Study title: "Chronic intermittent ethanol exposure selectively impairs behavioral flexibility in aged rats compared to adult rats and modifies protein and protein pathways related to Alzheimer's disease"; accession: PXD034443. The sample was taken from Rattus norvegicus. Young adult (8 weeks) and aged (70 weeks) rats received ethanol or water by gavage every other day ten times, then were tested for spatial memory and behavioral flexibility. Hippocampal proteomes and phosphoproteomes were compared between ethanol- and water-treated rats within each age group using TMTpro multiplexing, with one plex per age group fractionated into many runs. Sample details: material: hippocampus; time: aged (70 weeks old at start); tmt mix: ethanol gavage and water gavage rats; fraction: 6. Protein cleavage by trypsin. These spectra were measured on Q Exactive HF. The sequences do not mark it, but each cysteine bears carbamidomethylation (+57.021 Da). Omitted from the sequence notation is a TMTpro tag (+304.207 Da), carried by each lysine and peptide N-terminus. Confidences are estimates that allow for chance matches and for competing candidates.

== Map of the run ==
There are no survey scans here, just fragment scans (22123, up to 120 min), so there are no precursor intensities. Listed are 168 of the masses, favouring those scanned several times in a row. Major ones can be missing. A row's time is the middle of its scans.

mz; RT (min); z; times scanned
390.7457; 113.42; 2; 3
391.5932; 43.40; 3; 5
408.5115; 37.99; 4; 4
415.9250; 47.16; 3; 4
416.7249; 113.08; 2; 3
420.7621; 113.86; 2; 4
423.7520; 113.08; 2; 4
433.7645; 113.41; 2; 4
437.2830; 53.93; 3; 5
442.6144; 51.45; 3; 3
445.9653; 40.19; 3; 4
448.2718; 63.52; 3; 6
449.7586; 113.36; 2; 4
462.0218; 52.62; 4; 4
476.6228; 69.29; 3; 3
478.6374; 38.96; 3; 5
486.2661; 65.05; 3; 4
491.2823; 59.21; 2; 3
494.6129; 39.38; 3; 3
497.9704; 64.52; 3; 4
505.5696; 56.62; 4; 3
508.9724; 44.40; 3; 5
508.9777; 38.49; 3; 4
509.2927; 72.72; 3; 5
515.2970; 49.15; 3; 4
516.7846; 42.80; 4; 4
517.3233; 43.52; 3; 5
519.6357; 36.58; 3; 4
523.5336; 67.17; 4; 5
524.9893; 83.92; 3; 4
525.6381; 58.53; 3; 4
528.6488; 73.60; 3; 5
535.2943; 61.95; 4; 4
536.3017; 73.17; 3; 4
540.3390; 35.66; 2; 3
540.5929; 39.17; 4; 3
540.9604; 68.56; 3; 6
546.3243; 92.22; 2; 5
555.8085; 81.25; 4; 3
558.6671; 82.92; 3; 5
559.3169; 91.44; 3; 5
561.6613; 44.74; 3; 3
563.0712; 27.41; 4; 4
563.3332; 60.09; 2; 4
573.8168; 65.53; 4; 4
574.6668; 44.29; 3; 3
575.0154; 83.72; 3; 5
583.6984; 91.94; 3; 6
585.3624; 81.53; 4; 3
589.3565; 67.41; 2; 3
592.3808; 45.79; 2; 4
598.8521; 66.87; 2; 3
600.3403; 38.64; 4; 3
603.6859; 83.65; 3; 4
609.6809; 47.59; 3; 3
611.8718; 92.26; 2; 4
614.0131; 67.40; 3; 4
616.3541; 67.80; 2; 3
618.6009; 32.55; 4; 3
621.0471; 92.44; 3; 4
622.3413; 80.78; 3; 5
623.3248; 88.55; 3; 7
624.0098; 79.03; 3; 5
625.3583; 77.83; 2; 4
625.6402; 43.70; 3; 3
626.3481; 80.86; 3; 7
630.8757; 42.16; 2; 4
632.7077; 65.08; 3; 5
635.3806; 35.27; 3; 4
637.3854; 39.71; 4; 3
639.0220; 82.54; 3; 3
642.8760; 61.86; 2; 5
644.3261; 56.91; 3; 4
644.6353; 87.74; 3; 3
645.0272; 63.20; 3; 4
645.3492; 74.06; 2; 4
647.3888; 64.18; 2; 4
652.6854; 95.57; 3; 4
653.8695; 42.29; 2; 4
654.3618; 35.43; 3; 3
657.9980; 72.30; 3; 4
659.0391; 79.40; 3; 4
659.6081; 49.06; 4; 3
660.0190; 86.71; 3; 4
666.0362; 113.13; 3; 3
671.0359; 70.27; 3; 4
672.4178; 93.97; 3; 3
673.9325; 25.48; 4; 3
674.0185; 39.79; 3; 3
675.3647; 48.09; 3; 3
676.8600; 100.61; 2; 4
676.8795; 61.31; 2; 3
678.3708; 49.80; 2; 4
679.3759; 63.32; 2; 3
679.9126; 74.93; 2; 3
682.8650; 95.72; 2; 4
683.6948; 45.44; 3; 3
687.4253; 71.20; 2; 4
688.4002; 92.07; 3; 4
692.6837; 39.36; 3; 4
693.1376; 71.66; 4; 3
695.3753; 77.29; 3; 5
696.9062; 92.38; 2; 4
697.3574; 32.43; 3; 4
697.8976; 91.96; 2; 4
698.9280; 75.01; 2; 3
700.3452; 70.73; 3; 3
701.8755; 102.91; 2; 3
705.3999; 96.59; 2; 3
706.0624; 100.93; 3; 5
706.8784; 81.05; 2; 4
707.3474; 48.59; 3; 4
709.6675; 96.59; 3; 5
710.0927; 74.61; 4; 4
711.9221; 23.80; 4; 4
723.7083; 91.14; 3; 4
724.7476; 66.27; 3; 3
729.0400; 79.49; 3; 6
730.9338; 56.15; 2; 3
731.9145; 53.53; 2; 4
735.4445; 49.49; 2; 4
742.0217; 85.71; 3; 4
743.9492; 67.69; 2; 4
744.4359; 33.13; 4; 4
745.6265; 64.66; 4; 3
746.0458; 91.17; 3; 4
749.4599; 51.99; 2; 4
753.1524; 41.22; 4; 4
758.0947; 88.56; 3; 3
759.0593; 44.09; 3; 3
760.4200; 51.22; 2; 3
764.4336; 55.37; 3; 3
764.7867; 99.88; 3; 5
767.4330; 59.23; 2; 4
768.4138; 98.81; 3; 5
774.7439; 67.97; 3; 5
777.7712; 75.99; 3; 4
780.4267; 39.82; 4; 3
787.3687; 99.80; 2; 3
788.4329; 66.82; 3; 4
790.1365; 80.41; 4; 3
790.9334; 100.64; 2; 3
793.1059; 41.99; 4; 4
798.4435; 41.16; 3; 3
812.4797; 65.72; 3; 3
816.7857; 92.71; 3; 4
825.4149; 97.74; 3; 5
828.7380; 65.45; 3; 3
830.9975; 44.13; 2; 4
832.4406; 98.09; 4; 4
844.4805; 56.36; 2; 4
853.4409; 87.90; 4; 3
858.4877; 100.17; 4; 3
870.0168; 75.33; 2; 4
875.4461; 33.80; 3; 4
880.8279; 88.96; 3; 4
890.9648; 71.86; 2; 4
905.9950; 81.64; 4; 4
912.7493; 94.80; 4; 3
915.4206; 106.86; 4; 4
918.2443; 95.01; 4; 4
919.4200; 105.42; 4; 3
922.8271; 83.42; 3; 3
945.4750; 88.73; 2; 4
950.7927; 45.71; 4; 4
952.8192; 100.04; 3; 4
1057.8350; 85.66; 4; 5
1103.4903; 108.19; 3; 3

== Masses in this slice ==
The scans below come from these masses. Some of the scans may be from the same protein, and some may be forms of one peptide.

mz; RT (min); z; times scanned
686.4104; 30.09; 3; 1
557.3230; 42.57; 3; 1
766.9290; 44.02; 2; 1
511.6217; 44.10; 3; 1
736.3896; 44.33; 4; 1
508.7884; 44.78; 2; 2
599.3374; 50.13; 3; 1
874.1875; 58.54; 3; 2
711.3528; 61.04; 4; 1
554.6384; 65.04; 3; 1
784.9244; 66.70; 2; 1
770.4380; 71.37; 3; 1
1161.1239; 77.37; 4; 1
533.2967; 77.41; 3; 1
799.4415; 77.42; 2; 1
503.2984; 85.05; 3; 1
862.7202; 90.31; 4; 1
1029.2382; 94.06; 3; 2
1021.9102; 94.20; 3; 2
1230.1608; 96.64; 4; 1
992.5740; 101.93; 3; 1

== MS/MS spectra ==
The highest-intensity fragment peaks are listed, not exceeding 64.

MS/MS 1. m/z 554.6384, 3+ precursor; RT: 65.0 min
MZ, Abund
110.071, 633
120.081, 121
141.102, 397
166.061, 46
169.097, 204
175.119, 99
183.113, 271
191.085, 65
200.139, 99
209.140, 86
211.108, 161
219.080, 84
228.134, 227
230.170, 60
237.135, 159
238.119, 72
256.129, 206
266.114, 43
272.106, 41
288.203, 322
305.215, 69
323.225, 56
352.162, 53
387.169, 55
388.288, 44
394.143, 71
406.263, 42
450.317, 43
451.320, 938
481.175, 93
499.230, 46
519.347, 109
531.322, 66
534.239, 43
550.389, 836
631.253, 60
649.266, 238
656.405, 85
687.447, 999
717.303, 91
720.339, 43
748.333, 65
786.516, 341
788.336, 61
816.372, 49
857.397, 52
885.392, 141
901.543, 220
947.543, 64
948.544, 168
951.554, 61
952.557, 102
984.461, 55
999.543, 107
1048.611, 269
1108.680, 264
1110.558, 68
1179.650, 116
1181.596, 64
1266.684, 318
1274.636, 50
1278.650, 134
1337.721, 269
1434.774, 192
Assignment: no confident match

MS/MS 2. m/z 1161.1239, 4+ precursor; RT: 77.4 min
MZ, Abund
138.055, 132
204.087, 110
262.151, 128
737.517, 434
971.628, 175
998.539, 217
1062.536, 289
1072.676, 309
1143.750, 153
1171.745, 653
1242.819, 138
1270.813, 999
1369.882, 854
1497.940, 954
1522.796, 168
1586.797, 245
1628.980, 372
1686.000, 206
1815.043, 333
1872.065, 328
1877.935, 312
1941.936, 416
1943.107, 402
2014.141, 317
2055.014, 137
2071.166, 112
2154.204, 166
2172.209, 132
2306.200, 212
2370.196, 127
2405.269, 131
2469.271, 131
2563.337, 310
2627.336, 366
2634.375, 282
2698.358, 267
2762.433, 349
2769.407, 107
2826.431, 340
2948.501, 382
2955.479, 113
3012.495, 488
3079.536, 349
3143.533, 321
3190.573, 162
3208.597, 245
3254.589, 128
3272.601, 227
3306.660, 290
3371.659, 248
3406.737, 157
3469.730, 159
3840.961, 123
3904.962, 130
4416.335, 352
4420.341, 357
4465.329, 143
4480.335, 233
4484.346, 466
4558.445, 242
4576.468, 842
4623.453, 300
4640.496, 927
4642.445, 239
Assignment: KPHTVVVQMGEGAAGTVTTLLPEEPAGALDLTGM(ox)RPESR selected as M+1
Match confidence: 90%
Also possible: KPHTVVVQMGEGAAGTVTTLLPEEPAGALDLTGMRP(ox)ESR selected as M+1, probability 5%
From: Protein bassoon (Bsn, O88778)
Fragment annotation, assuming the first:
* 262.151 = y2
* 737.517 = b1
* 971.628 = b3
* 998.539 = y9-CH4SO
* 1062.536 = y9
* 1072.676 = b4
* 1143.750 = a5
* 1171.745 = b5
* 1242.819 = a6
* 1270.813 = b6
* 1369.882 = b7
* 1497.940 = b8
* 1522.796 = y15-CH4SO
* 1586.797 = y15
* 1628.980 = b9
* 1686.000 = b10
* 1815.043 = b11
* 1872.065 = b12
* 1877.935 = y18-CH4SO
* 1941.936 = y18
* 1943.107 = b13
* 2014.141 = b14
* 2055.014 = y19
* 2071.166 = b15
* 2154.204 = b16-H2O
* 2172.209 = b16
* 2306.200 = y22-CH4SO
* 2370.196 = y22
* 2405.269 = y23-CH4SO
* 2469.271 = y23
* 2563.337 = y25-CH4SO
* 2627.336 = y25
* 2634.375 = y26-CH4SO
* 2698.358 = y26
* 2762.433 = y28-CH4SO
* 2769.407 = y27
* 2826.431 = y28
* 2948.501 = y30-CH4SO
* 2955.479 = y29
* 3012.495 = y30
* 3079.536 = y31-CH4SO
* 3143.533 = y31
* 3254.589 = y32-NH3
* 3306.660 = y33-CH4SO
* 3469.730 = y34
* 4640.496 = prec

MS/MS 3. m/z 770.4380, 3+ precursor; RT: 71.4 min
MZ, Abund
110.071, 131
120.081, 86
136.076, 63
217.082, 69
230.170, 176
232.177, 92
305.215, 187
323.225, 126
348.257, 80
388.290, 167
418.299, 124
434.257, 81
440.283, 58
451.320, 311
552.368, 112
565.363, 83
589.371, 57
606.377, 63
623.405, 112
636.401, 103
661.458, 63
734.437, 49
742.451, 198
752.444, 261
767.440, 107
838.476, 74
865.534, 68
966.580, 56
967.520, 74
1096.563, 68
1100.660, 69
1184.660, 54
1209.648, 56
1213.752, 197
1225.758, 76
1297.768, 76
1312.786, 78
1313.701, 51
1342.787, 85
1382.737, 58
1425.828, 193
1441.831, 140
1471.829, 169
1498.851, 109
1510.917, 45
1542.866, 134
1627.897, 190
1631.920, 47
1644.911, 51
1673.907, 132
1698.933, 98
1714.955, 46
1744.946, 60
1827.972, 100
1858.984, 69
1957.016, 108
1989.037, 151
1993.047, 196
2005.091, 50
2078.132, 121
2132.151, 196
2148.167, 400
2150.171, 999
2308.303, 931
Assignment: EFSKLEEAMANK
Match confidence: 99%
From: Glutathione S-transferase omega-1 (Gsto1, Q9Z339)
Fragment annotation:
* 120.081 = imm(F)
* 305.215 = intact tag
* 434.257 = b1
* 451.320 = y1
* 565.363 = y2
* 636.401 = y3
* 767.440 = y4
* 838.476 = y5
* 967.520 = y6
* 1096.563 = y7
* 1100.660 = b4
* 1209.648 = y8
* 1213.752 = b5
* 1342.787 = b6
* 1471.829 = b7
* 1542.866 = b8
* 1673.907 = b9
* 1744.946 = b10
* 1858.984 = b11

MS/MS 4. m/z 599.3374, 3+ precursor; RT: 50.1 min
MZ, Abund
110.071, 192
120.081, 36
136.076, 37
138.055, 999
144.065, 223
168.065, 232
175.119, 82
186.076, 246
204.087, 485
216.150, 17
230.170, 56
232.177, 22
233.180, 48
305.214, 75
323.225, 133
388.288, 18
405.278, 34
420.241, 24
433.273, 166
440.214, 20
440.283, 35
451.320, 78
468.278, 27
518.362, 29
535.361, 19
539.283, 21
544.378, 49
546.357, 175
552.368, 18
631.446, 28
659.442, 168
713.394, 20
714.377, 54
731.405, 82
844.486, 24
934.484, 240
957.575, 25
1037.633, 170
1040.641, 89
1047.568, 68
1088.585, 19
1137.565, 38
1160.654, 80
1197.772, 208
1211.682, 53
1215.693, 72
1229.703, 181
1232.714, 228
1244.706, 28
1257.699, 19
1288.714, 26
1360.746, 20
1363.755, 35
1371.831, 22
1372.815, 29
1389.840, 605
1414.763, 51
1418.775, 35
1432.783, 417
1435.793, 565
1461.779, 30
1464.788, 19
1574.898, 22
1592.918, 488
Assignment: QLLPSTATVR + O-linked sugar of composition HexNAc2 (+406.159 Da) (site open)
Match confidence: 90%
From: Protein bassoon (Bsn, O88778)
Fragment annotation:
* 138.055 = HexNAc fragment
* 144.065 = HexNAc fragment
* 168.065 = HexNAc-2H2O
* 175.119 = y1
* 186.076 = HexNAc-H2O
* 204.087 = HexNAc
* 305.214 = intact tag
* 405.278 = a1
* 433.273 = b1
* 518.362 = a2
* 546.357 = b2
* 631.446 = a3
* 659.442 = b3
* 713.394 = y7-H2O
* 714.377 = y7-NH3
* 731.405 = y7
* 844.486 = y8
* 957.575 = y9
* 1389.840 = Y0
* 1592.918 = Y1

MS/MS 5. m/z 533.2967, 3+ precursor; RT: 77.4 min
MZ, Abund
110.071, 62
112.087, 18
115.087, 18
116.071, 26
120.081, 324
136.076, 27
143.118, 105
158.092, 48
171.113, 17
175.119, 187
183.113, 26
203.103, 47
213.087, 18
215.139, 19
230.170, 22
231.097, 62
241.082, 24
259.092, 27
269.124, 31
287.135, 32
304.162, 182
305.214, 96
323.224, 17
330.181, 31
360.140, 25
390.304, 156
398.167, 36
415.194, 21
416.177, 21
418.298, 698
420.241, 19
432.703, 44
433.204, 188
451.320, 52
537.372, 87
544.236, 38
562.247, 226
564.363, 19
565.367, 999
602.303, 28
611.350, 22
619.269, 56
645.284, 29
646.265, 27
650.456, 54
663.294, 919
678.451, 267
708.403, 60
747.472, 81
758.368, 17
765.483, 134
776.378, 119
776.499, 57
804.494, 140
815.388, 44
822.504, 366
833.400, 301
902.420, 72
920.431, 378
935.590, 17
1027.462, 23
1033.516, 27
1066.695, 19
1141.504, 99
Assignment: IFLSGITEEER
Match confidence: 99%
From: SH3 and multiple ankyrin repeat domains protein 2 (Shank2, Q9QX74)
Fragment annotation:
* 112.087 = imm(R-NH3)
* 120.081 = imm(F)
* 143.118 = internal-GI-CO
* 158.092 = y1-NH3
* 171.113 = internal-GI
* 175.119 = y1
* 203.103 = internal-TE-CO
* 213.087 = internal-TE-H2O
* 215.139 = internal-IT
* 231.097 = internal-TE
* 241.082 = internal-EE-H2O
* 259.092 = internal-EE
* 287.135 = y2-NH3
* 304.162 = y2
* 305.214 = intact tag
* 360.140 = internal-TEE
* 390.304 = a1
* 415.194 = y3-H2O
* 416.177 = y3-NH3
* 418.298 = b1
* 433.204 = y3
* 537.372 = a2
* 544.236 = y4-H2O
* 562.247 = y4
* 565.367 = b2
* 645.284 = y5-H2O
* 646.265 = y5-NH3
* 650.456 = a3
* 663.294 = y5
* 678.451 = b3
* 747.472 = b4-H2O
* 758.368 = y6-H2O
* 765.483 = b4
* 776.378 = y6
* 804.494 = b5-H2O
* 815.388 = y7-H2O
* 822.504 = b5
* 833.400 = y7
* 902.420 = y8-H2O
* 920.431 = y8
* 935.590 = b6
* 1033.516 = y9

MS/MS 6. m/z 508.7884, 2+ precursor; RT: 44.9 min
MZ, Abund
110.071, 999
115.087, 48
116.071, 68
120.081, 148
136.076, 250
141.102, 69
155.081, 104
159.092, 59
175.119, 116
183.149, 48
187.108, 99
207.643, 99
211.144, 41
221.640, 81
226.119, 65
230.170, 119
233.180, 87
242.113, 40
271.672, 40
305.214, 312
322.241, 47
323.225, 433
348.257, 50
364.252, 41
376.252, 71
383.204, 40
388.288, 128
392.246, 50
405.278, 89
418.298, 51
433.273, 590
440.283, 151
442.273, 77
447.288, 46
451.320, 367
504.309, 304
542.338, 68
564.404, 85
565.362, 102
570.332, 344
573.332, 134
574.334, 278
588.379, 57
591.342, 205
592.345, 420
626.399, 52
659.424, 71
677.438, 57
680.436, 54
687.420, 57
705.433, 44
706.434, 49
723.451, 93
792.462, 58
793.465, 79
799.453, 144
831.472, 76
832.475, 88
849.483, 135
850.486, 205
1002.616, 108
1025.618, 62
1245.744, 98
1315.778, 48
Assignment: not identified

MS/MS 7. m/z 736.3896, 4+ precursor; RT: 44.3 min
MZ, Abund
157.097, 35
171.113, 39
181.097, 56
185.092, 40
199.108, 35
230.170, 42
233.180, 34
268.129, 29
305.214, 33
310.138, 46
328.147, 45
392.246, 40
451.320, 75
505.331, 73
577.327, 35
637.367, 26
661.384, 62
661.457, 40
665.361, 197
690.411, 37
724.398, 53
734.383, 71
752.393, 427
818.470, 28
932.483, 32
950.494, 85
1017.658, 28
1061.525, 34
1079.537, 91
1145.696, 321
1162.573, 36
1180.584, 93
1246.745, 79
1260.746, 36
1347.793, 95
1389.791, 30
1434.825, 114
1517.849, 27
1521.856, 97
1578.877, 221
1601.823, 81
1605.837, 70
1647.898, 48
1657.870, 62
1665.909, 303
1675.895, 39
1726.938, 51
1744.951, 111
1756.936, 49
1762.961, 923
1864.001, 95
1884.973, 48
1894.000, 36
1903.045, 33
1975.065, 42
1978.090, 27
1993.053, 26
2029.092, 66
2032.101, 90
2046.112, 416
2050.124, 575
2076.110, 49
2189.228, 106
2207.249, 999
Assignment: SLCSPTETPSGSSTTPSSGRPLK
Match confidence: 99%
From: Protein bassoon (Bsn, O88778)
Fragment annotation:
* 157.097 = internal-SP-CO
* 171.113 = internal-PT-CO
* 181.097 = internal-PT-H2O
* 185.092 = internal-SP
* 199.108 = internal-PT
* 305.214 = intact tag
* 392.246 = b1
* 451.320 = y1
* 505.331 = b2
* 637.367 = a3
* 661.457 = y3
* 665.361 = b3
* 724.398 = a4
* 734.383 = b4-H2O
* 752.393 = b4
* 932.483 = b6-H2O
* 950.494 = b6
* 1061.525 = b7-H2O
* 1079.537 = b7
* 1145.696 = y8
* 1162.573 = b8-H2O
* 1180.584 = b8
* 1246.745 = y9
* 1347.793 = y10
* 1434.825 = y11
* 1521.856 = y12
* 1578.877 = y13
* 1647.898 = y14-H2O
* 1665.909 = y14
* 1744.951 = y15-H2O
* 1762.961 = y15
* 1864.001 = y16
* 1993.053 = y17

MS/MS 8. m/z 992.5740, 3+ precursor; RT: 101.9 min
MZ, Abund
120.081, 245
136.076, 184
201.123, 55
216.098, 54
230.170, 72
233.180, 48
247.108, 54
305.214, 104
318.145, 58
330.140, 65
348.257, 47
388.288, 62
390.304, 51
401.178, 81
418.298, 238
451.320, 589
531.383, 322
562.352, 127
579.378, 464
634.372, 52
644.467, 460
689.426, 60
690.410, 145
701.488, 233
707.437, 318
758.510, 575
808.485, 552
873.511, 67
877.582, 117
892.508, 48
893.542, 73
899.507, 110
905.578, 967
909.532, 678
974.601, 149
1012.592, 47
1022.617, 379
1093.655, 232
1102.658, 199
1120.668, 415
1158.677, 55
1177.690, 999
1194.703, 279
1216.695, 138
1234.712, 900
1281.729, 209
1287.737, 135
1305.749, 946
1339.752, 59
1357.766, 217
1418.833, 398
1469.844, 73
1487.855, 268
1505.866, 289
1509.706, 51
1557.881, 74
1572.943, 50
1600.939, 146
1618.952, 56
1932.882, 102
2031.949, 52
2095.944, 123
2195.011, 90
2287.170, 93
Assignment: IILGGFSQGGALSLYTALTTQQK
Match confidence: 99%
From: Acyl-protein thioesterase 1 (Lypla1, P70470)
Fragment annotation:
* 120.081 = imm(F)
* 136.076 = imm(Y)
* 201.123 = internal-LS
* 216.098 = internal-SQ
* 305.214 = intact tag
* 330.140 = internal-SQGG
* 390.304 = a1
* 418.298 = b1
* 451.320 = y1
* 531.383 = b2
* 562.352 = y2-NH3
* 579.378 = y2
* 644.467 = b3
* 689.426 = y3-H2O
* 690.410 = y3-NH3
* 701.488 = b4
* 707.437 = y3
* 758.510 = b5
* 808.485 = y4
* 877.582 = a6
* 892.508 = y5-NH3
* 905.578 = b6
* 909.532 = y5
* 974.601 = b7-H2O
* 1022.617 = y6
* 1093.655 = y7
* 1102.658 = b8-H2O
* 1120.668 = b8
* 1177.690 = b9
* 1194.703 = y8
* 1216.695 = b10-H2O
* 1234.712 = b10
* 1287.737 = b11-H2O
* 1305.749 = b11
* 1339.752 = y9-H2O
* 1357.766 = y9
* 1418.833 = b12
* 1487.855 = b13-H2O
* 1505.866 = b13
* 1557.881 = y11
* 1600.939 = b14-H2O
* 1618.952 = b14

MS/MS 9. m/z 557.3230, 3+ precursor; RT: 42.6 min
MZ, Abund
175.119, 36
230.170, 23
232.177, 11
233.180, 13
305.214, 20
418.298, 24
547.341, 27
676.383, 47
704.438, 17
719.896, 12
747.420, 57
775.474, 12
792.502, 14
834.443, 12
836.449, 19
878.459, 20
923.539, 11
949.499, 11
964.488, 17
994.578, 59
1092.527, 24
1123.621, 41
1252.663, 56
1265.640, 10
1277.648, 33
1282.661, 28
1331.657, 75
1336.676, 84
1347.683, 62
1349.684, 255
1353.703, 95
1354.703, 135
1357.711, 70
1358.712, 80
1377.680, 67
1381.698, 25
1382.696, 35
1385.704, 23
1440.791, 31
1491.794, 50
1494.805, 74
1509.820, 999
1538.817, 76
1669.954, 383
Assignment: LEEAMANKR
Match confidence: 90%
From: Glutathione S-transferase omega-1 (Gsto1, Q9Z339)
Fragment annotation:
* 175.119 = y1
* 305.214 = intact tag
* 418.298 = b1
* 547.341 = b2
* 676.383 = b3
* 704.438 = y3-NH3
* 747.420 = b4
* 775.474 = y4-NH3
* 792.502 = y4
* 878.459 = b5
* 923.539 = y5
* 949.499 = b6
* 994.578 = y6
* 1123.621 = y7
* 1252.663 = y8
* 1669.954 = prec

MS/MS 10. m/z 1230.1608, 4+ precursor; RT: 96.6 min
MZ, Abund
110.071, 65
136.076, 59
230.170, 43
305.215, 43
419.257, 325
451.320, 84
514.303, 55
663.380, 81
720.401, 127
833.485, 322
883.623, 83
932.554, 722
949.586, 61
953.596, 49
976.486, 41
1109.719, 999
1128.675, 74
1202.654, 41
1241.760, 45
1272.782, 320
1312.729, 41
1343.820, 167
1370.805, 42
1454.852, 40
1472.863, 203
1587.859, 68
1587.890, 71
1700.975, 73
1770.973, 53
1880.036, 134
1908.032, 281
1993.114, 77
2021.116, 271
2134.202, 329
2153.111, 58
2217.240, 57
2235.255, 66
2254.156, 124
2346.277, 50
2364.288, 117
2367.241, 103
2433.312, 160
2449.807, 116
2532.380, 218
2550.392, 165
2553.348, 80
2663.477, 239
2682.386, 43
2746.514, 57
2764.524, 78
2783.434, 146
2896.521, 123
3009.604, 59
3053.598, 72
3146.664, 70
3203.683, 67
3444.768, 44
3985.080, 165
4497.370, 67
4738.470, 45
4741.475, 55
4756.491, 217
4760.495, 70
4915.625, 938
Assignment: NPFGLVPVLENTQGHLITESVITCEYLDEAYPEKK selected as M+1
Match confidence: 99%
From: Glutathione S-transferase omega-1 (Gsto1, Q9Z339)
Fragment annotation:
* 110.071 = imm(H)
* 136.076 = imm(Y)
* 305.215 = intact tag
* 419.257 = b1
* 451.320 = y1
* 514.303 = internal-PFGLV
* 663.380 = b3
* 720.401 = b4
* 833.485 = b5
* 883.623 = y2
* 932.554 = b6
* 1109.719 = y4
* 1128.675 = b8
* 1241.760 = b9
* 1272.782 = y5
* 1343.820 = y6
* 1370.805 = b10
* 1454.852 = y7-H2O
* 1472.863 = y7
* 1587.890 = y8
* 1700.975 = y9
* 1770.973 = b14
* 1880.036 = a15
* 1908.032 = b15
* 1993.114 = a16
* 2021.116 = b16
* 2134.202 = b17
* 2153.111 = y12
* 2217.240 = b18-H2O
* 2235.255 = b18
* 2254.156 = y13
* 2346.277 = b19-H2O
* 2364.288 = b19
* 2367.241 = y14
* 2433.312 = b20-H2O
* 2532.380 = b21-H2O
* 2550.392 = b21
* 2553.348 = y16
* 2663.477 = b22
* 2682.386 = y17
* 2746.514 = b23-H2O
* 2764.524 = b23
* 2783.434 = y18
* 2896.521 = y19
* 3009.604 = y20
* 3053.598 = b25
* 3146.664 = y21
* 3203.683 = y22
* 3444.768 = b28
* 3985.080 = y29

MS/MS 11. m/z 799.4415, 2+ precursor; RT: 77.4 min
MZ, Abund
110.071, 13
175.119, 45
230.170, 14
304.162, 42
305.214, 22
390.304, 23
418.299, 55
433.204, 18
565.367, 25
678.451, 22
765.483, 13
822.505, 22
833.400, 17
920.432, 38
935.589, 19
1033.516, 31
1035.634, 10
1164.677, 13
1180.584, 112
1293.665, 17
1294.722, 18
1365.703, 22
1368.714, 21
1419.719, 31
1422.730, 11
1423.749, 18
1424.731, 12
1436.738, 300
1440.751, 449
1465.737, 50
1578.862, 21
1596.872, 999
Same neutral mass as scan 5, at another charge and at about the same time. The peaks in common include that scan's b5, b6, y1, y2, y3, y7, y8 and y9.
Assignment: IFLSGITEEER
Match confidence: 99%
From: SH3 and multiple ankyrin repeat domains protein 2 (Shank2, Q9QX74)
Fragment annotation:
* 175.119 = y1
* 304.162 = y2
* 305.214 = intact tag
* 390.304 = a1
* 418.299 = b1
* 433.204 = y3
* 565.367 = b2
* 678.451 = b3
* 765.483 = b4
* 822.505 = b5
* 833.400 = y7
* 920.432 = y8
* 935.589 = b6
* 1033.516 = y9
* 1180.584 = y10
* 1294.722 = b9

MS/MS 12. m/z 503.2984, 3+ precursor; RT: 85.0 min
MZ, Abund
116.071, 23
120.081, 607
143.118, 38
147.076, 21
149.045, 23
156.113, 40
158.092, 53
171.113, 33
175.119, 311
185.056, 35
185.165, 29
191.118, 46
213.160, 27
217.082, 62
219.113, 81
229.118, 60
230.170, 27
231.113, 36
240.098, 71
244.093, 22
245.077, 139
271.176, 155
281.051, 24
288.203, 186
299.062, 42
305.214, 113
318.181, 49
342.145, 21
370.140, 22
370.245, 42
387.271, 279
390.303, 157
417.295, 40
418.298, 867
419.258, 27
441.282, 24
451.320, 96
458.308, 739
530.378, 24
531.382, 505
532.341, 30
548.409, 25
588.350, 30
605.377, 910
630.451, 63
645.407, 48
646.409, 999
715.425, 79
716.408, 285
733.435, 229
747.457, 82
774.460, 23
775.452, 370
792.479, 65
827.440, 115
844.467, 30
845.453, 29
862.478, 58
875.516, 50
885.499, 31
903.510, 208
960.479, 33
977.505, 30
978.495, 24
Assignment: LLDEQFAVLR
Match confidence: 99%
From: Huntingtin-interacting protein 1-related protein (Hip1r, Q99PW9)
Fragment annotation:
* 120.081 = imm(F)
* 143.118 = internal-AV-CO
* 158.092 = y1-NH3
* 171.113 = internal-AV
* 175.119 = y1
* 185.165 = internal-VL-CO
* 191.118 = internal-FA-CO
* 213.160 = internal-VL
* 217.082 = internal-DE-CO
* 219.113 = internal-FA
* 229.118 = internal-LD
* 245.077 = internal-DE
* 271.176 = y2-NH3
* 288.203 = y2
* 305.214 = intact tag
* 318.181 = internal-FAV
* 370.245 = y3-NH3
* 387.271 = y3
* 390.303 = a1
* 418.298 = b1
* 441.282 = y4-NH3
* 458.308 = y4
* 531.382 = b2
* 588.350 = y5-NH3
* 605.377 = y5
* 646.409 = b3
* 716.408 = y6-NH3
* 733.435 = y6
* 747.457 = a4
* 775.452 = b4
* 844.467 = y7-H2O
* 845.453 = y7-NH3
* 862.478 = y7
* 875.516 = a5
* 885.499 = b5-H2O
* 903.510 = b5
* 960.479 = y8-NH3
* 977.505 = y8

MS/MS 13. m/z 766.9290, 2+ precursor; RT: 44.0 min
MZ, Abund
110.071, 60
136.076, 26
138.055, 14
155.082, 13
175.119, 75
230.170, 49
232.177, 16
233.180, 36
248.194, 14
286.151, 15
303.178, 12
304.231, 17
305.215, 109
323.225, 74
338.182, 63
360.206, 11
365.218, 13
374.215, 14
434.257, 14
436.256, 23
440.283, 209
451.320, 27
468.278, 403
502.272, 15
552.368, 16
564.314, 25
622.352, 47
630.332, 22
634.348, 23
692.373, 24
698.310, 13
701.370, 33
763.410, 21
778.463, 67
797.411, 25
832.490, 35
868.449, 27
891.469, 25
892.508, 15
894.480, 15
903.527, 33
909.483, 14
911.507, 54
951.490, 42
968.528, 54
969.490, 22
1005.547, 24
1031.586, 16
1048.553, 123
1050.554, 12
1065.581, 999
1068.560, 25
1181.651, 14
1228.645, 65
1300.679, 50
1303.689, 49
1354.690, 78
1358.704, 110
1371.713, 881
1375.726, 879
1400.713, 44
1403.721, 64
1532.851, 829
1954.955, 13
Assignment: YPGPLAQQAQR
Match confidence: 99%
From: ELAV-like protein 2 (Elavl2, Q8CH84)
Fragment annotation:
* 136.076 = imm(Y)
* 175.119 = y1
* 286.151 = y2-NH3
* 303.178 = y2
* 305.215 = intact tag
* 365.218 = internal-PGPL
* 374.215 = y3
* 436.256 = internal-PGPLA
* 440.283 = a1
* 468.278 = b1
* 502.272 = y4
* 564.314 = internal-PGPLAQ
* 622.352 = b3
* 630.332 = y5
* 701.370 = y6
* 832.490 = b5
* 894.480 = y8-NH3
* 903.527 = b6
* 911.507 = y8
* 968.528 = y9
* 1031.586 = b7
* 1048.553 = y10-NH3
* 1065.581 = y10
* 1532.851 = prec

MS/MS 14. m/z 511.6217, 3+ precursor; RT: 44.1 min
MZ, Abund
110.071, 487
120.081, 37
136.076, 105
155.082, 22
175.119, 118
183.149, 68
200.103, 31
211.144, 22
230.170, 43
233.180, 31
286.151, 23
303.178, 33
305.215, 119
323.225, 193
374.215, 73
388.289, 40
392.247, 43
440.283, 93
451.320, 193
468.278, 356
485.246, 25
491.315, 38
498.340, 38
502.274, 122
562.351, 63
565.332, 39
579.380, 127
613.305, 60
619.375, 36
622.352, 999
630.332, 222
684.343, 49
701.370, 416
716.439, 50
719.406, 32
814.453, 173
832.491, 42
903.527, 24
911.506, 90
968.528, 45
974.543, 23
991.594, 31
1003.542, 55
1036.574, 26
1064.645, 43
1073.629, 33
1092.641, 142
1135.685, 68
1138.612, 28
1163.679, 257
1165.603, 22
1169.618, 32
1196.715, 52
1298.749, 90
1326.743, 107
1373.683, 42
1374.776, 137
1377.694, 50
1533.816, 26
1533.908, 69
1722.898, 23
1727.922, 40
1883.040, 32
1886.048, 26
The same neutral mass as scan 13, at another charge and at about the same time. Recurring here: scan 13's y1, y2, y3, y4, y5, y6, y8 and y9.
Assignment: YPGPLAQQAQR
Match confidence: 99%
From: ELAV-like protein 2 (Elavl2, Q8CH84)
Fragment annotation:
* 136.076 = imm(Y)
* 155.082 = internal-PG
* 175.119 = y1
* 183.149 = internal-PL-CO
* 200.103 = internal-AQ
* 211.144 = internal-PL
* 286.151 = y2-NH3
* 303.178 = y2
* 305.215 = intact tag
* 374.215 = y3
* 440.283 = a1
* 468.278 = b1
* 485.246 = y4-NH3
* 502.274 = y4
* 565.332 = b2
* 613.305 = y5-NH3
* 622.352 = b3
* 630.332 = y5
* 684.343 = y6-NH3
* 701.370 = y6
* 719.406 = b4
* 814.453 = y7
* 832.491 = b5
* 903.527 = b6
* 911.506 = y8
* 968.528 = y9

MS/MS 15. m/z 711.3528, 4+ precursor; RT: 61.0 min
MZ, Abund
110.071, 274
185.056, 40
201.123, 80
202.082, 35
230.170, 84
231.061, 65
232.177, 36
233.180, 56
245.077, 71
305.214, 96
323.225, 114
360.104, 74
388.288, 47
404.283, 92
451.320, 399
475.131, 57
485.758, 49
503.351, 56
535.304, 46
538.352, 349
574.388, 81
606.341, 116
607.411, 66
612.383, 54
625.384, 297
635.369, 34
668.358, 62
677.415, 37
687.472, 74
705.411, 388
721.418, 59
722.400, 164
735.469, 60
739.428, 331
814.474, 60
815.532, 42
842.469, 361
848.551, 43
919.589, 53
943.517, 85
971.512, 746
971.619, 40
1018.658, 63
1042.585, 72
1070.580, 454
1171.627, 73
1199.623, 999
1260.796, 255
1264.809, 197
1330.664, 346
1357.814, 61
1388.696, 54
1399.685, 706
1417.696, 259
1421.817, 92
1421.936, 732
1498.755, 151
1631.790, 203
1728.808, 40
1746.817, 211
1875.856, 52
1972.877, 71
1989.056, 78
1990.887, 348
Assignment: TEAVHEVEMSVDDEDINSSK
Match confidence: 99%
From: Anillin, actin binding protein (Anln, A0A8I6AE50)
Fragment annotation:
* 110.071 = imm(H)
* 202.082 = internal-NS
* 231.061 = internal-DD
* 245.077 = internal-DE
* 305.214 = intact tag
* 360.104 = internal-DDE
* 451.320 = y1
* 475.131 = internal-DDED
* 535.304 = b2
* 538.352 = y2
* 606.341 = b3
* 625.384 = y3
* 677.415 = a4
* 705.411 = b4
* 721.418 = y4-H2O
* 722.400 = y4-NH3
* 739.428 = y4
* 814.474 = a5
* 842.469 = b5
* 943.517 = a6
* 971.512 = b6
* 1042.585 = a7
* 1070.580 = b7
* 1171.627 = a8
* 1199.623 = b8
* 1330.664 = b9
* 1399.685 = b10-H2O
* 1417.696 = b10
* 1498.755 = b11-H2O
* 1631.790 = b12
* 1728.808 = b13-H2O
* 1746.817 = b13
* 1875.856 = b14
* 1972.877 = b15-H2O
* 1990.887 = b15

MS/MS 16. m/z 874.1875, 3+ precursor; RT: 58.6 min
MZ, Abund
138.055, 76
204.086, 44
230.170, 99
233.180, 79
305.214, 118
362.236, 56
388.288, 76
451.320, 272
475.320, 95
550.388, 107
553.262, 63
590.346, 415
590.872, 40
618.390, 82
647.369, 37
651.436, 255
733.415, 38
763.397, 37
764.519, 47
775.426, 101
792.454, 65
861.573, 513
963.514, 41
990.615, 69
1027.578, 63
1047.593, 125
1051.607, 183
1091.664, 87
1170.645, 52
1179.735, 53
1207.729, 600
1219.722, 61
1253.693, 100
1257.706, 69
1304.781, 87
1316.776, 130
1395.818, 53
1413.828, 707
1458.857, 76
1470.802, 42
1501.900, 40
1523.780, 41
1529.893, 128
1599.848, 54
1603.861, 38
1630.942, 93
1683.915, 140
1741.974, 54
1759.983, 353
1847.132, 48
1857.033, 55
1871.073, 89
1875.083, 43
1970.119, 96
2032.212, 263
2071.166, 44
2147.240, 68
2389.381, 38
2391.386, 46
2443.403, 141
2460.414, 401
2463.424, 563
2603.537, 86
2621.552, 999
Assignment: GLN(deam)GQKPPGATEPITVK
Match confidence: 99%
From: ELAV-like protein 2 (Elavl2, Q8CH84)
Fragment annotation:
* 305.214 = intact tag
* 362.236 = b1
* 451.320 = y1
* 475.320 = b2
* 550.388 = y2
* 553.262 = internal-PPGATE
* 590.346 = b3
* 618.390 = internal-GQK
* 647.369 = b4
* 651.436 = y3
* 733.415 = internal-N(deam)GQK
* 764.519 = y4
* 775.426 = b5
* 861.573 = y5
* 990.615 = y6
* 1027.578 = b15-NH3²⁺
* 1091.664 = y7
* 1179.735 = a6
* 1207.729 = b6
* 1219.722 = y9
* 1304.781 = b7
* 1316.776 = y10
* 1395.818 = y11-H2O
* 1413.828 = y11
* 1458.857 = b9
* 1501.900 = a10
* 1529.893 = b10
* 1630.942 = b11
* 1741.974 = b12-H2O
* 1759.983 = b12
* 1857.033 = b13
* 1970.119 = b14
* 2071.166 = b15

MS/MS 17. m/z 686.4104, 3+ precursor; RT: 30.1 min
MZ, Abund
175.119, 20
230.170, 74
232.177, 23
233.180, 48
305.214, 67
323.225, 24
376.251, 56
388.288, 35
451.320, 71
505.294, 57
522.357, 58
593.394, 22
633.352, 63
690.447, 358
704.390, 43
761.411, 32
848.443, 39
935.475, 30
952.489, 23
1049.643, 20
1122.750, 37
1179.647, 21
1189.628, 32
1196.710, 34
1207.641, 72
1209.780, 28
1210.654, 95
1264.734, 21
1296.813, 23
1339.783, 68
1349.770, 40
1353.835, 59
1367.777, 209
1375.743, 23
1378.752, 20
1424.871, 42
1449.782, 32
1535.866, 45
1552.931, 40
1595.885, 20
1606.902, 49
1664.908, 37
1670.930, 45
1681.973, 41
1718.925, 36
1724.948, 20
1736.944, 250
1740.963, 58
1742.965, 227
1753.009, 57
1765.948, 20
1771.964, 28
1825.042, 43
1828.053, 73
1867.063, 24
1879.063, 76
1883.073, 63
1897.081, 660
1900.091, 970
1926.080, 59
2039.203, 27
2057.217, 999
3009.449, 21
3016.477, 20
Assignment: AEQAGSSKPAAK
Match confidence: 99%
From: Protein bassoon (Bsn, O88778)
Fragment annotation:
* 305.214 = intact tag
* 376.251 = b1
* 451.320 = y1
* 505.294 = b2
* 522.357 = y2
* 593.394 = y3
* 633.352 = b3
* 690.447 = y4
* 704.390 = b4
* 761.411 = b5
* 848.443 = b6
* 935.475 = b7
* 1122.750 = y5
* 1209.780 = y6
* 1296.813 = y7
* 1339.783 = a8
* 1349.770 = b8-H2O
* 1353.835 = y8
* 1367.777 = b8
* 1424.871 = y9
* 1535.866 = b10
* 1552.931 = y10
* 1606.902 = b11
* 1681.973 = y11
* 2057.217 = prec

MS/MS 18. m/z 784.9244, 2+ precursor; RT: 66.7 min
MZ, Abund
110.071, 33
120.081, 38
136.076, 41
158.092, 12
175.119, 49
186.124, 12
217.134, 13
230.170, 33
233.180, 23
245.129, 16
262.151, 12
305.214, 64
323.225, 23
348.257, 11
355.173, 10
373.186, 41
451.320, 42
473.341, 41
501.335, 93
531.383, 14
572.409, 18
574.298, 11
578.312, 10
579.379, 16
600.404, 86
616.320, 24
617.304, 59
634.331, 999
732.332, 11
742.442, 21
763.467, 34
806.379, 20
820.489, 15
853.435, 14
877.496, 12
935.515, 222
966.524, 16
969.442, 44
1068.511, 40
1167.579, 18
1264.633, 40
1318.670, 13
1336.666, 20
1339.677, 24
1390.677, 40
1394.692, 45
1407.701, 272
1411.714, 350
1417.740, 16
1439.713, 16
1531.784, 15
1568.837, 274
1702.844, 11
Assignment: PVVYGDPFQSR
Match confidence: 99%
From: Protein bassoon (Bsn, O88778)
Fragment annotation:
* 120.081 = imm(F)
* 136.076 = imm(Y)
* 158.092 = y1-NH3
* 175.119 = y1
* 217.134 = internal-PF-CO
* 245.129 = internal-PF
* 262.151 = y2
* 305.214 = intact tag
* 373.186 = y3-NH3
* 473.341 = a2
* 501.335 = b2
* 572.409 = a3
* 600.404 = b3
* 616.320 = y5-H2O
* 617.304 = y5-NH3
* 634.331 = y5
* 732.332 = y6-NH3
* 763.467 = b4
* 806.379 = y7
* 820.489 = b5
* 935.515 = b6
* 969.442 = y8
* 1068.511 = y9
* 1167.579 = y10
* 1568.837 = prec

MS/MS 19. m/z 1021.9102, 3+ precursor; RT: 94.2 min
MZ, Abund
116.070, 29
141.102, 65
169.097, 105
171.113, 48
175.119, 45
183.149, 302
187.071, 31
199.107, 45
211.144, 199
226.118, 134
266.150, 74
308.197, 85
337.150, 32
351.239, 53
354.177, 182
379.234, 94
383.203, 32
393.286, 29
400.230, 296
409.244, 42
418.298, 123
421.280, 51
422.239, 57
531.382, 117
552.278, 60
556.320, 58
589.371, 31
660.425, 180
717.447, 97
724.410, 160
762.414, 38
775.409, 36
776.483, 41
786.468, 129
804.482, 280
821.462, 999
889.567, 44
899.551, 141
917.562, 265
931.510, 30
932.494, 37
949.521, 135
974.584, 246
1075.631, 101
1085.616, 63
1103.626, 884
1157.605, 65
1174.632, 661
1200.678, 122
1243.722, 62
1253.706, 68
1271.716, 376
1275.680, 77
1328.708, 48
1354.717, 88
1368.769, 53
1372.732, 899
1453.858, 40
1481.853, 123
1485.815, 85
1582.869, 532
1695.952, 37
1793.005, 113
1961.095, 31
Assignment: LLEGSLGEPAPLPLPTPQQPPAGVPQR
Match confidence: 99%
From: a variant or close relative of Protein bassoon (Bsn, O88778)
Fragment annotation:
* 141.102 = internal-PA-CO
* 169.097 = internal-PA
* 171.113 = internal-LG
* 175.119 = y1
* 183.149 = internal-PL-CO
* 187.071 = internal-EG
* 199.107 = internal-PT
* 211.144 = internal-PL
* 226.118 = internal-PQ
* 266.150 = internal-PAP
* 308.197 = internal-PLP
* 354.177 = internal-PQQ
* 379.234 = internal-PAPL
* 383.203 = y3-NH3
* 400.230 = y3
* 409.244 = internal-PLPT
* 418.298 = b1
* 421.280 = internal-PLPL
* 422.239 = internal-PPAGV
* 531.382 = b2
* 552.278 = internal-PTPQQ
* 556.320 = y5
* 589.371 = internal-PAPLPL
* 660.425 = b3
* 717.447 = b4
* 724.410 = y7
* 776.483 = a5
* 786.468 = b5-H2O
* 804.482 = b5
* 821.462 = y8
* 889.567 = a6
* 899.551 = b6-H2O
* 917.562 = b6
* 932.494 = y9-NH3
* 949.521 = y9
* 974.584 = b7
* 1075.631 = a8
* 1085.616 = b8-H2O
* 1103.626 = b8
* 1157.605 = y11-NH3
* 1174.632 = y11
* 1200.678 = b9
* 1243.722 = a10
* 1253.706 = b10-H2O
* 1271.716 = b10
* 1275.680 = y12
* 1354.717 = y13-H2O
* 1368.769 = b11
* 1372.732 = y13
* 1453.858 = a12
* 1481.853 = b12
* 1485.815 = y14
* 1582.869 = y15
* 1695.952 = y16
* 1793.005 = y17
* 1961.095 = y19

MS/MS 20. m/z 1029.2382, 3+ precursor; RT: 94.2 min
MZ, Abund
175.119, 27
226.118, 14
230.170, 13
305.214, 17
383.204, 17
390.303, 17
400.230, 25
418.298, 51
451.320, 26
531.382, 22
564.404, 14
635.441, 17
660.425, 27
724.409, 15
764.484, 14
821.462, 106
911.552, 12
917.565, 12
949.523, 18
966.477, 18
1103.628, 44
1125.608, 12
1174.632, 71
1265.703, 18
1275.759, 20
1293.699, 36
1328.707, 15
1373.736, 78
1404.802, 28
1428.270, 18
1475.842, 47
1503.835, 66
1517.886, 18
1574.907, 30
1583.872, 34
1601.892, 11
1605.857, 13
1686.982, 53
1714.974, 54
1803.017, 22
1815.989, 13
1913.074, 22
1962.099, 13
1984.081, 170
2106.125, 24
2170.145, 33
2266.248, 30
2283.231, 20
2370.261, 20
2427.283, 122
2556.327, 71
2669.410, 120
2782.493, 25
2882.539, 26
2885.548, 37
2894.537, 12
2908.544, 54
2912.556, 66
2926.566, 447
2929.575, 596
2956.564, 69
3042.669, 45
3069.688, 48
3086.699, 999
Relative to scan 19, this peptide measures about 21.98 Da heavier. Recurring here: scan 19's b3, b6, y1, y3, y7, y8, y9 and y11. Shifted by that mass: that scan's b8 to 1125.608, b10 to 1293.699, b12 to 1503.835.
Assignment: LLEGSLGEPAPLPLPTPQQPPAGVPQR with a sodium ion in place of a proton (+21.982 Da) (unlocalised)
Match confidence: 90%
From: a variant or close relative of Protein bassoon (Bsn, O88778)
Fragment annotation:
* 175.119 = y1
* 305.214 = intact tag
* 383.204 = y3-NH3
* 390.303 = a1
* 400.230 = y3
* 418.298 = b1
* 531.382 = b2
* 660.425 = b3
* 724.409 = y7
* 821.462 = y8
* 917.565 = b6
* 949.523 = y9
* 1125.608 = b8
* 1174.632 = y11
* 1265.703 = a10
* 1293.699 = b10
* 1475.842 = a12
* 1503.835 = b12
* 2894.537 = b26-NH3

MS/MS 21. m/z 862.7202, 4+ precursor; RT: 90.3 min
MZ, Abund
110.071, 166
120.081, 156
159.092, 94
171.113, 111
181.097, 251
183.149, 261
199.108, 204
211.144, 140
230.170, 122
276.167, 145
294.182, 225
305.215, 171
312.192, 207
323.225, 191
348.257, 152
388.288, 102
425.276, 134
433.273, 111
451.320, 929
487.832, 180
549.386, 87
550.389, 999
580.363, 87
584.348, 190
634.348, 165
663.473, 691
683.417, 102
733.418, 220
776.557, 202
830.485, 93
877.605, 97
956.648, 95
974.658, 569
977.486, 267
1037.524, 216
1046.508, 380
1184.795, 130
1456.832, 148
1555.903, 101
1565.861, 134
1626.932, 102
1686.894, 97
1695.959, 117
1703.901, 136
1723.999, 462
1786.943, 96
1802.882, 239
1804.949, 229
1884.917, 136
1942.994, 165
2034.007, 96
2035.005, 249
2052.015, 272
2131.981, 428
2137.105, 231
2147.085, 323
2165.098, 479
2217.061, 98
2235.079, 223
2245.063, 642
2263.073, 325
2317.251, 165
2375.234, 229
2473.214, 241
Assignment: QSNVEDS(ph)PEKTCSIPIPTIIVK
Match confidence: 95%
From: SH3 and multiple ankyrin repeat domains protein 2 (Shank2, Q9QX74)
Fragment annotation:
* 294.182 = internal-IPT-H2O
* 305.215 = intact tag
* 312.192 = internal-IPT
* 425.276 = internal-IPTI
* 433.273 = b1
* 451.320 = y1
* 487.832 = y6²⁺
* 550.389 = y2
* 634.348 = b3
* 663.473 = y3
* 733.418 = b4
* 776.557 = y4
* 877.605 = y5
* 956.648 = y6-H2O
* 974.658 = y6
* 977.486 = b6
* 1046.508 = b7-H3PO4
* 1184.795 = y8
* 1802.882 = b10

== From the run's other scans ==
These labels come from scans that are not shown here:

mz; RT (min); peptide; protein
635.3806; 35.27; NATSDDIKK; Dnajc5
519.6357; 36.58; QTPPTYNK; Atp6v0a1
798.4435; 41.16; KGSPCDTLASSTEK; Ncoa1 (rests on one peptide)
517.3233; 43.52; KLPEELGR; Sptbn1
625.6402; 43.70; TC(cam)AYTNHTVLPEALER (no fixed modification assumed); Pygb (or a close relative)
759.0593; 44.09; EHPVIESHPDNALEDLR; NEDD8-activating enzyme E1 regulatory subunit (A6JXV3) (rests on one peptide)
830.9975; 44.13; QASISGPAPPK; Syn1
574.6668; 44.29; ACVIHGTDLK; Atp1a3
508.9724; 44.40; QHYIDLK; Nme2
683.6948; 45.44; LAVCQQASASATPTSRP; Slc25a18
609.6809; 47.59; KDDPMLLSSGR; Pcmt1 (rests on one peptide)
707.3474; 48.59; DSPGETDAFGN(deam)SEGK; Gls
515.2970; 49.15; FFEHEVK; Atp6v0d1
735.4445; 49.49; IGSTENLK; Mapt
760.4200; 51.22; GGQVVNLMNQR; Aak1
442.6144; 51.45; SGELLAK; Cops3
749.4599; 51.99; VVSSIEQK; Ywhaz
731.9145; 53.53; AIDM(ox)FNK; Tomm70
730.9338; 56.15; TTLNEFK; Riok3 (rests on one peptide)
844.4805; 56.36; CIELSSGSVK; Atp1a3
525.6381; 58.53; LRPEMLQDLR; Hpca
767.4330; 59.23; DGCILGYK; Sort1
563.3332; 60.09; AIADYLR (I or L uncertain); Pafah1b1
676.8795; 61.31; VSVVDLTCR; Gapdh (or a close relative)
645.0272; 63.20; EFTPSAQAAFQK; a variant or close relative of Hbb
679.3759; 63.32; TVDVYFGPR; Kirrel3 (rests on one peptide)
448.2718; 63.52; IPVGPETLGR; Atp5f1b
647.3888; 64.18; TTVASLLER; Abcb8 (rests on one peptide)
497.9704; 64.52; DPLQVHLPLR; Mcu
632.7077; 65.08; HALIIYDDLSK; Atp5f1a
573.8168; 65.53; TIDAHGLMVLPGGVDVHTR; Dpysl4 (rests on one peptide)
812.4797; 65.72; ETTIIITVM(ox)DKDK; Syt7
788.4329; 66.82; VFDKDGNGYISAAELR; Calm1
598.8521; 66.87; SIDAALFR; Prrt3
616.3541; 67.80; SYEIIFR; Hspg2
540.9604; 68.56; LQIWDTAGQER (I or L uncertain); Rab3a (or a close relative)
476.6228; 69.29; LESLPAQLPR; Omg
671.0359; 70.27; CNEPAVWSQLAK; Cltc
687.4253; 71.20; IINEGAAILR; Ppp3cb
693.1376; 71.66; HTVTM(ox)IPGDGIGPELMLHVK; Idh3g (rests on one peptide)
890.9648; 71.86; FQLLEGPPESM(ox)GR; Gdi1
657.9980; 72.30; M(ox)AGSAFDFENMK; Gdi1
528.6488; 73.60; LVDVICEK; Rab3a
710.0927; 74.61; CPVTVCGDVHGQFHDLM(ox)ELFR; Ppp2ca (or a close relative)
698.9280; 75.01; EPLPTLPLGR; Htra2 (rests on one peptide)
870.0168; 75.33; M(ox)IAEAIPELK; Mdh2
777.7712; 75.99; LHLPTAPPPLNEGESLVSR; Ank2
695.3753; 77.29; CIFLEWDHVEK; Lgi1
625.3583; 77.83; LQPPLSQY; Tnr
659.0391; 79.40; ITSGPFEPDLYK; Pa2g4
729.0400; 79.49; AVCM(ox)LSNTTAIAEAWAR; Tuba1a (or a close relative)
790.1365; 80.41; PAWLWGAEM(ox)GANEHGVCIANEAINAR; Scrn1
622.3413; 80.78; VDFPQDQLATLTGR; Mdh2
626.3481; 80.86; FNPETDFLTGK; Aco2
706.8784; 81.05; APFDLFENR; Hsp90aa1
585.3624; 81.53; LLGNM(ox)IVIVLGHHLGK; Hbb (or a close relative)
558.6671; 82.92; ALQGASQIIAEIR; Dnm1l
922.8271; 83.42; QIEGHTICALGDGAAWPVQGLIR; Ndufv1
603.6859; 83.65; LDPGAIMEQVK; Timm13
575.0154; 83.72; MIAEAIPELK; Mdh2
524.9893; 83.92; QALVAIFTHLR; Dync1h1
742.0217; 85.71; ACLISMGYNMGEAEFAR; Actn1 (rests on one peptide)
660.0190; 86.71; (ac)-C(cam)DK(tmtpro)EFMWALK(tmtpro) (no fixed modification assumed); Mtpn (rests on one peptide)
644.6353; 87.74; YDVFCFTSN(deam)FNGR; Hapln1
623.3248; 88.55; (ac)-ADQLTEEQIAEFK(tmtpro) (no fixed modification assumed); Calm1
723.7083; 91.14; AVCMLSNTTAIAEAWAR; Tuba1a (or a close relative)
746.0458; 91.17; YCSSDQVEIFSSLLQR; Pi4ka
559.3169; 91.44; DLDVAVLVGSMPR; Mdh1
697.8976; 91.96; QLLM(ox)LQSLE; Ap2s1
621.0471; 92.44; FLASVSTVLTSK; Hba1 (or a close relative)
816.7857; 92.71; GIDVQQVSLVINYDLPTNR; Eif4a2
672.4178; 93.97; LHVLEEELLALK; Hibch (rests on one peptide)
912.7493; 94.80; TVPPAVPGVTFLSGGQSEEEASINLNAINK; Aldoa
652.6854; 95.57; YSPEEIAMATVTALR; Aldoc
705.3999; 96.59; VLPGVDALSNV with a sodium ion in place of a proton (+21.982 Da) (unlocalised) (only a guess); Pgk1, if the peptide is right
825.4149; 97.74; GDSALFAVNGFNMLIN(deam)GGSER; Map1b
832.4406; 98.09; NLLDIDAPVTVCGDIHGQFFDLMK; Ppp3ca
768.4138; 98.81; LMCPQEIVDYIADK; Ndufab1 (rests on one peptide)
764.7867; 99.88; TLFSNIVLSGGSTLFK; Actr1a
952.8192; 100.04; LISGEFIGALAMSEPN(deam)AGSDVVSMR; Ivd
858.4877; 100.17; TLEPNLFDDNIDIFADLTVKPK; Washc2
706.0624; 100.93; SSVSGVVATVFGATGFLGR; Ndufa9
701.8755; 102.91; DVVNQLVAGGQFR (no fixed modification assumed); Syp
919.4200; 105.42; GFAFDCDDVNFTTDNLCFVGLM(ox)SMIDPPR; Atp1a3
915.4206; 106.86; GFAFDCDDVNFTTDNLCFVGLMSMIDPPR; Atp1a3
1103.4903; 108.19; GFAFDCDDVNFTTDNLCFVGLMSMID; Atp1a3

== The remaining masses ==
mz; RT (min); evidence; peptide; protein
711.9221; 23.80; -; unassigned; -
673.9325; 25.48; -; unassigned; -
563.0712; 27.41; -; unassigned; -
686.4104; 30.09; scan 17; AEQAGSSKPAAK; Bsn
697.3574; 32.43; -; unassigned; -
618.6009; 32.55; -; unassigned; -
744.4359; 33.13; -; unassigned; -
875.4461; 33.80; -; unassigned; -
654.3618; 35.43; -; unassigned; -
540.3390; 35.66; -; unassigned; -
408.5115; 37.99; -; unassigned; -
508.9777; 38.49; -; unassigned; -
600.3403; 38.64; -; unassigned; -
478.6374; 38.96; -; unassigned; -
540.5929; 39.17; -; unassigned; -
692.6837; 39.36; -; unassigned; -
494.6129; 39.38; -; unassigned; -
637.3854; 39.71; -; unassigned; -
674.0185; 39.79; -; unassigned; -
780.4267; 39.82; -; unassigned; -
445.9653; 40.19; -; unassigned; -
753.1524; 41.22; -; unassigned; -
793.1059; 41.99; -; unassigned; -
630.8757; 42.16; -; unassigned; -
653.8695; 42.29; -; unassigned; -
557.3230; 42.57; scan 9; LEEAMANKR; Gsto1
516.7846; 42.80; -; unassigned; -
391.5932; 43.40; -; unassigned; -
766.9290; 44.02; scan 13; YPGPLAQQAQR; Elavl2
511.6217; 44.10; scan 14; YPGPLAQQAQR; Elavl2
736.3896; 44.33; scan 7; SLCSPTETPSGSSTTPSSGRPLK; Bsn
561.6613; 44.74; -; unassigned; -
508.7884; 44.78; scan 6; unassigned; -
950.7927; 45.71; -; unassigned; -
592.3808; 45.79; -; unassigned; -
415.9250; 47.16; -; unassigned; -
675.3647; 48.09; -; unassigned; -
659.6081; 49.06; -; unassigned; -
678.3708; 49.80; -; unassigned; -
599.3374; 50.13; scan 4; QLLPSTATVR with O-linked sugar of composition HexNAc2 (+406.159 Da) (unlocalised); Bsn
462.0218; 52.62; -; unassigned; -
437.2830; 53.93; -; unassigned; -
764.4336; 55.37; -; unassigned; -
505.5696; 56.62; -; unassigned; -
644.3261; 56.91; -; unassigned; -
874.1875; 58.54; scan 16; GLN(deam)GQKPPGATEPITVK; Elavl2
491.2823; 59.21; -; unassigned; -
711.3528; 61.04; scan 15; TEAVHEVEMSVDDEDINSSK; Anln
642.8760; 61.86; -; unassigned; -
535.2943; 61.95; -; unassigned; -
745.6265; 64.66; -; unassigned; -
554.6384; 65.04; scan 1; unassigned; -
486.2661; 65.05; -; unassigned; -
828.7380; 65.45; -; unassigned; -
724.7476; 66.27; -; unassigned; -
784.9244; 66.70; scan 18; PVVYGDPFQSR; Bsn
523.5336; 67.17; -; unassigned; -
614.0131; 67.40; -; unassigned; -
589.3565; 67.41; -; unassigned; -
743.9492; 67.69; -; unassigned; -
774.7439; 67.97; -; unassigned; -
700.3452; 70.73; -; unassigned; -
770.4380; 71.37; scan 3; EFSKLEEAMANK; Gsto1
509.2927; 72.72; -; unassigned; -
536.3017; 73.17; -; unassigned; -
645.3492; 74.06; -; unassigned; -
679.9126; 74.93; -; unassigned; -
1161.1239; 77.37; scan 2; KPHTVVVQMGEGAAGTVTTLLPEEPAGALDLTGM(ox)RPESR selected as M+1 (site uncertain); Bsn
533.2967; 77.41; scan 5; IFLSGITEEER; Shank2
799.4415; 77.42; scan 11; IFLSGITEEER; Shank2
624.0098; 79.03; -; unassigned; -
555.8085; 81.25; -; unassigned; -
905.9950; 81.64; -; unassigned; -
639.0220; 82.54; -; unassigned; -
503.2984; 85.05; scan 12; LLDEQFAVLR; Hip1r
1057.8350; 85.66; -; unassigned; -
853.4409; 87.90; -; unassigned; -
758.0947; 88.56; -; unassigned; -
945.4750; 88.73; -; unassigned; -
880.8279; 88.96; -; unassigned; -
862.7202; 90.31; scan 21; QSNVEDS(ph)PEKTCSIPIPTIIVK; Shank2
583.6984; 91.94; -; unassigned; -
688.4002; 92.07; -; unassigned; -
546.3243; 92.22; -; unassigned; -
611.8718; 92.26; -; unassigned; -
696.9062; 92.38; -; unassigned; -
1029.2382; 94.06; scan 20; LLEGSLGEPAPLPLPTPQQPPAGVPQR with a sodium ion in place of a proton (+21.982 Da) (unlocalised); a variant or close relative of Bsn
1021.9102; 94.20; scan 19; LLEGSLGEPAPLPLPTPQQPPAGVPQR; a variant or close relative of Bsn
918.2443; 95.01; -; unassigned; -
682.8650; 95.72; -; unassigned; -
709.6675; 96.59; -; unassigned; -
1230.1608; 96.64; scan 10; NPFGLVPVLENTQGHLITESVITCEYLDEAYPEKK selected as M+1; Gsto1
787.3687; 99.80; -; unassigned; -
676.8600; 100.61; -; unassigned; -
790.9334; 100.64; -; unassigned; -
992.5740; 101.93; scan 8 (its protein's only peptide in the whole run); IILGGFSQGGALSLYTALTTQQK; Lypla1 (rests on one peptide)
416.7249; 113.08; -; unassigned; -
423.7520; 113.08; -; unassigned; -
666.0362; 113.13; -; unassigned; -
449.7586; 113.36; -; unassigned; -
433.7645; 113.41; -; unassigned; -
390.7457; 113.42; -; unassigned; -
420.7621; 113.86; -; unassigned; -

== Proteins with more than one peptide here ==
- Scans 2, 4, 7, 17, 18, 19 and 20: 6 peptides of Protein bassoon (Bsn, O88778) or of its close relatives.
- Scans 3, 9 and 10: 3 peptides of Glutathione S-transferase omega-1 (Gsto1, Q9Z339). These scans cover residues 67-101 and 149-161 of its 241 residues.
- Scans 5, 11 and 21: 2 peptides of SH3 and multiple ankyrin repeat domains protein 2 (Shank2, Q9QX74). These scans cover residues 480-490 and 642-663 of its 1474 residues.
- Scans 13, 14 and 16: 2 peptides of ELAV-like protein 2 (Elavl2, Q8CH84). These scans cover residues 185-201 and 226-236 of its 359 residues.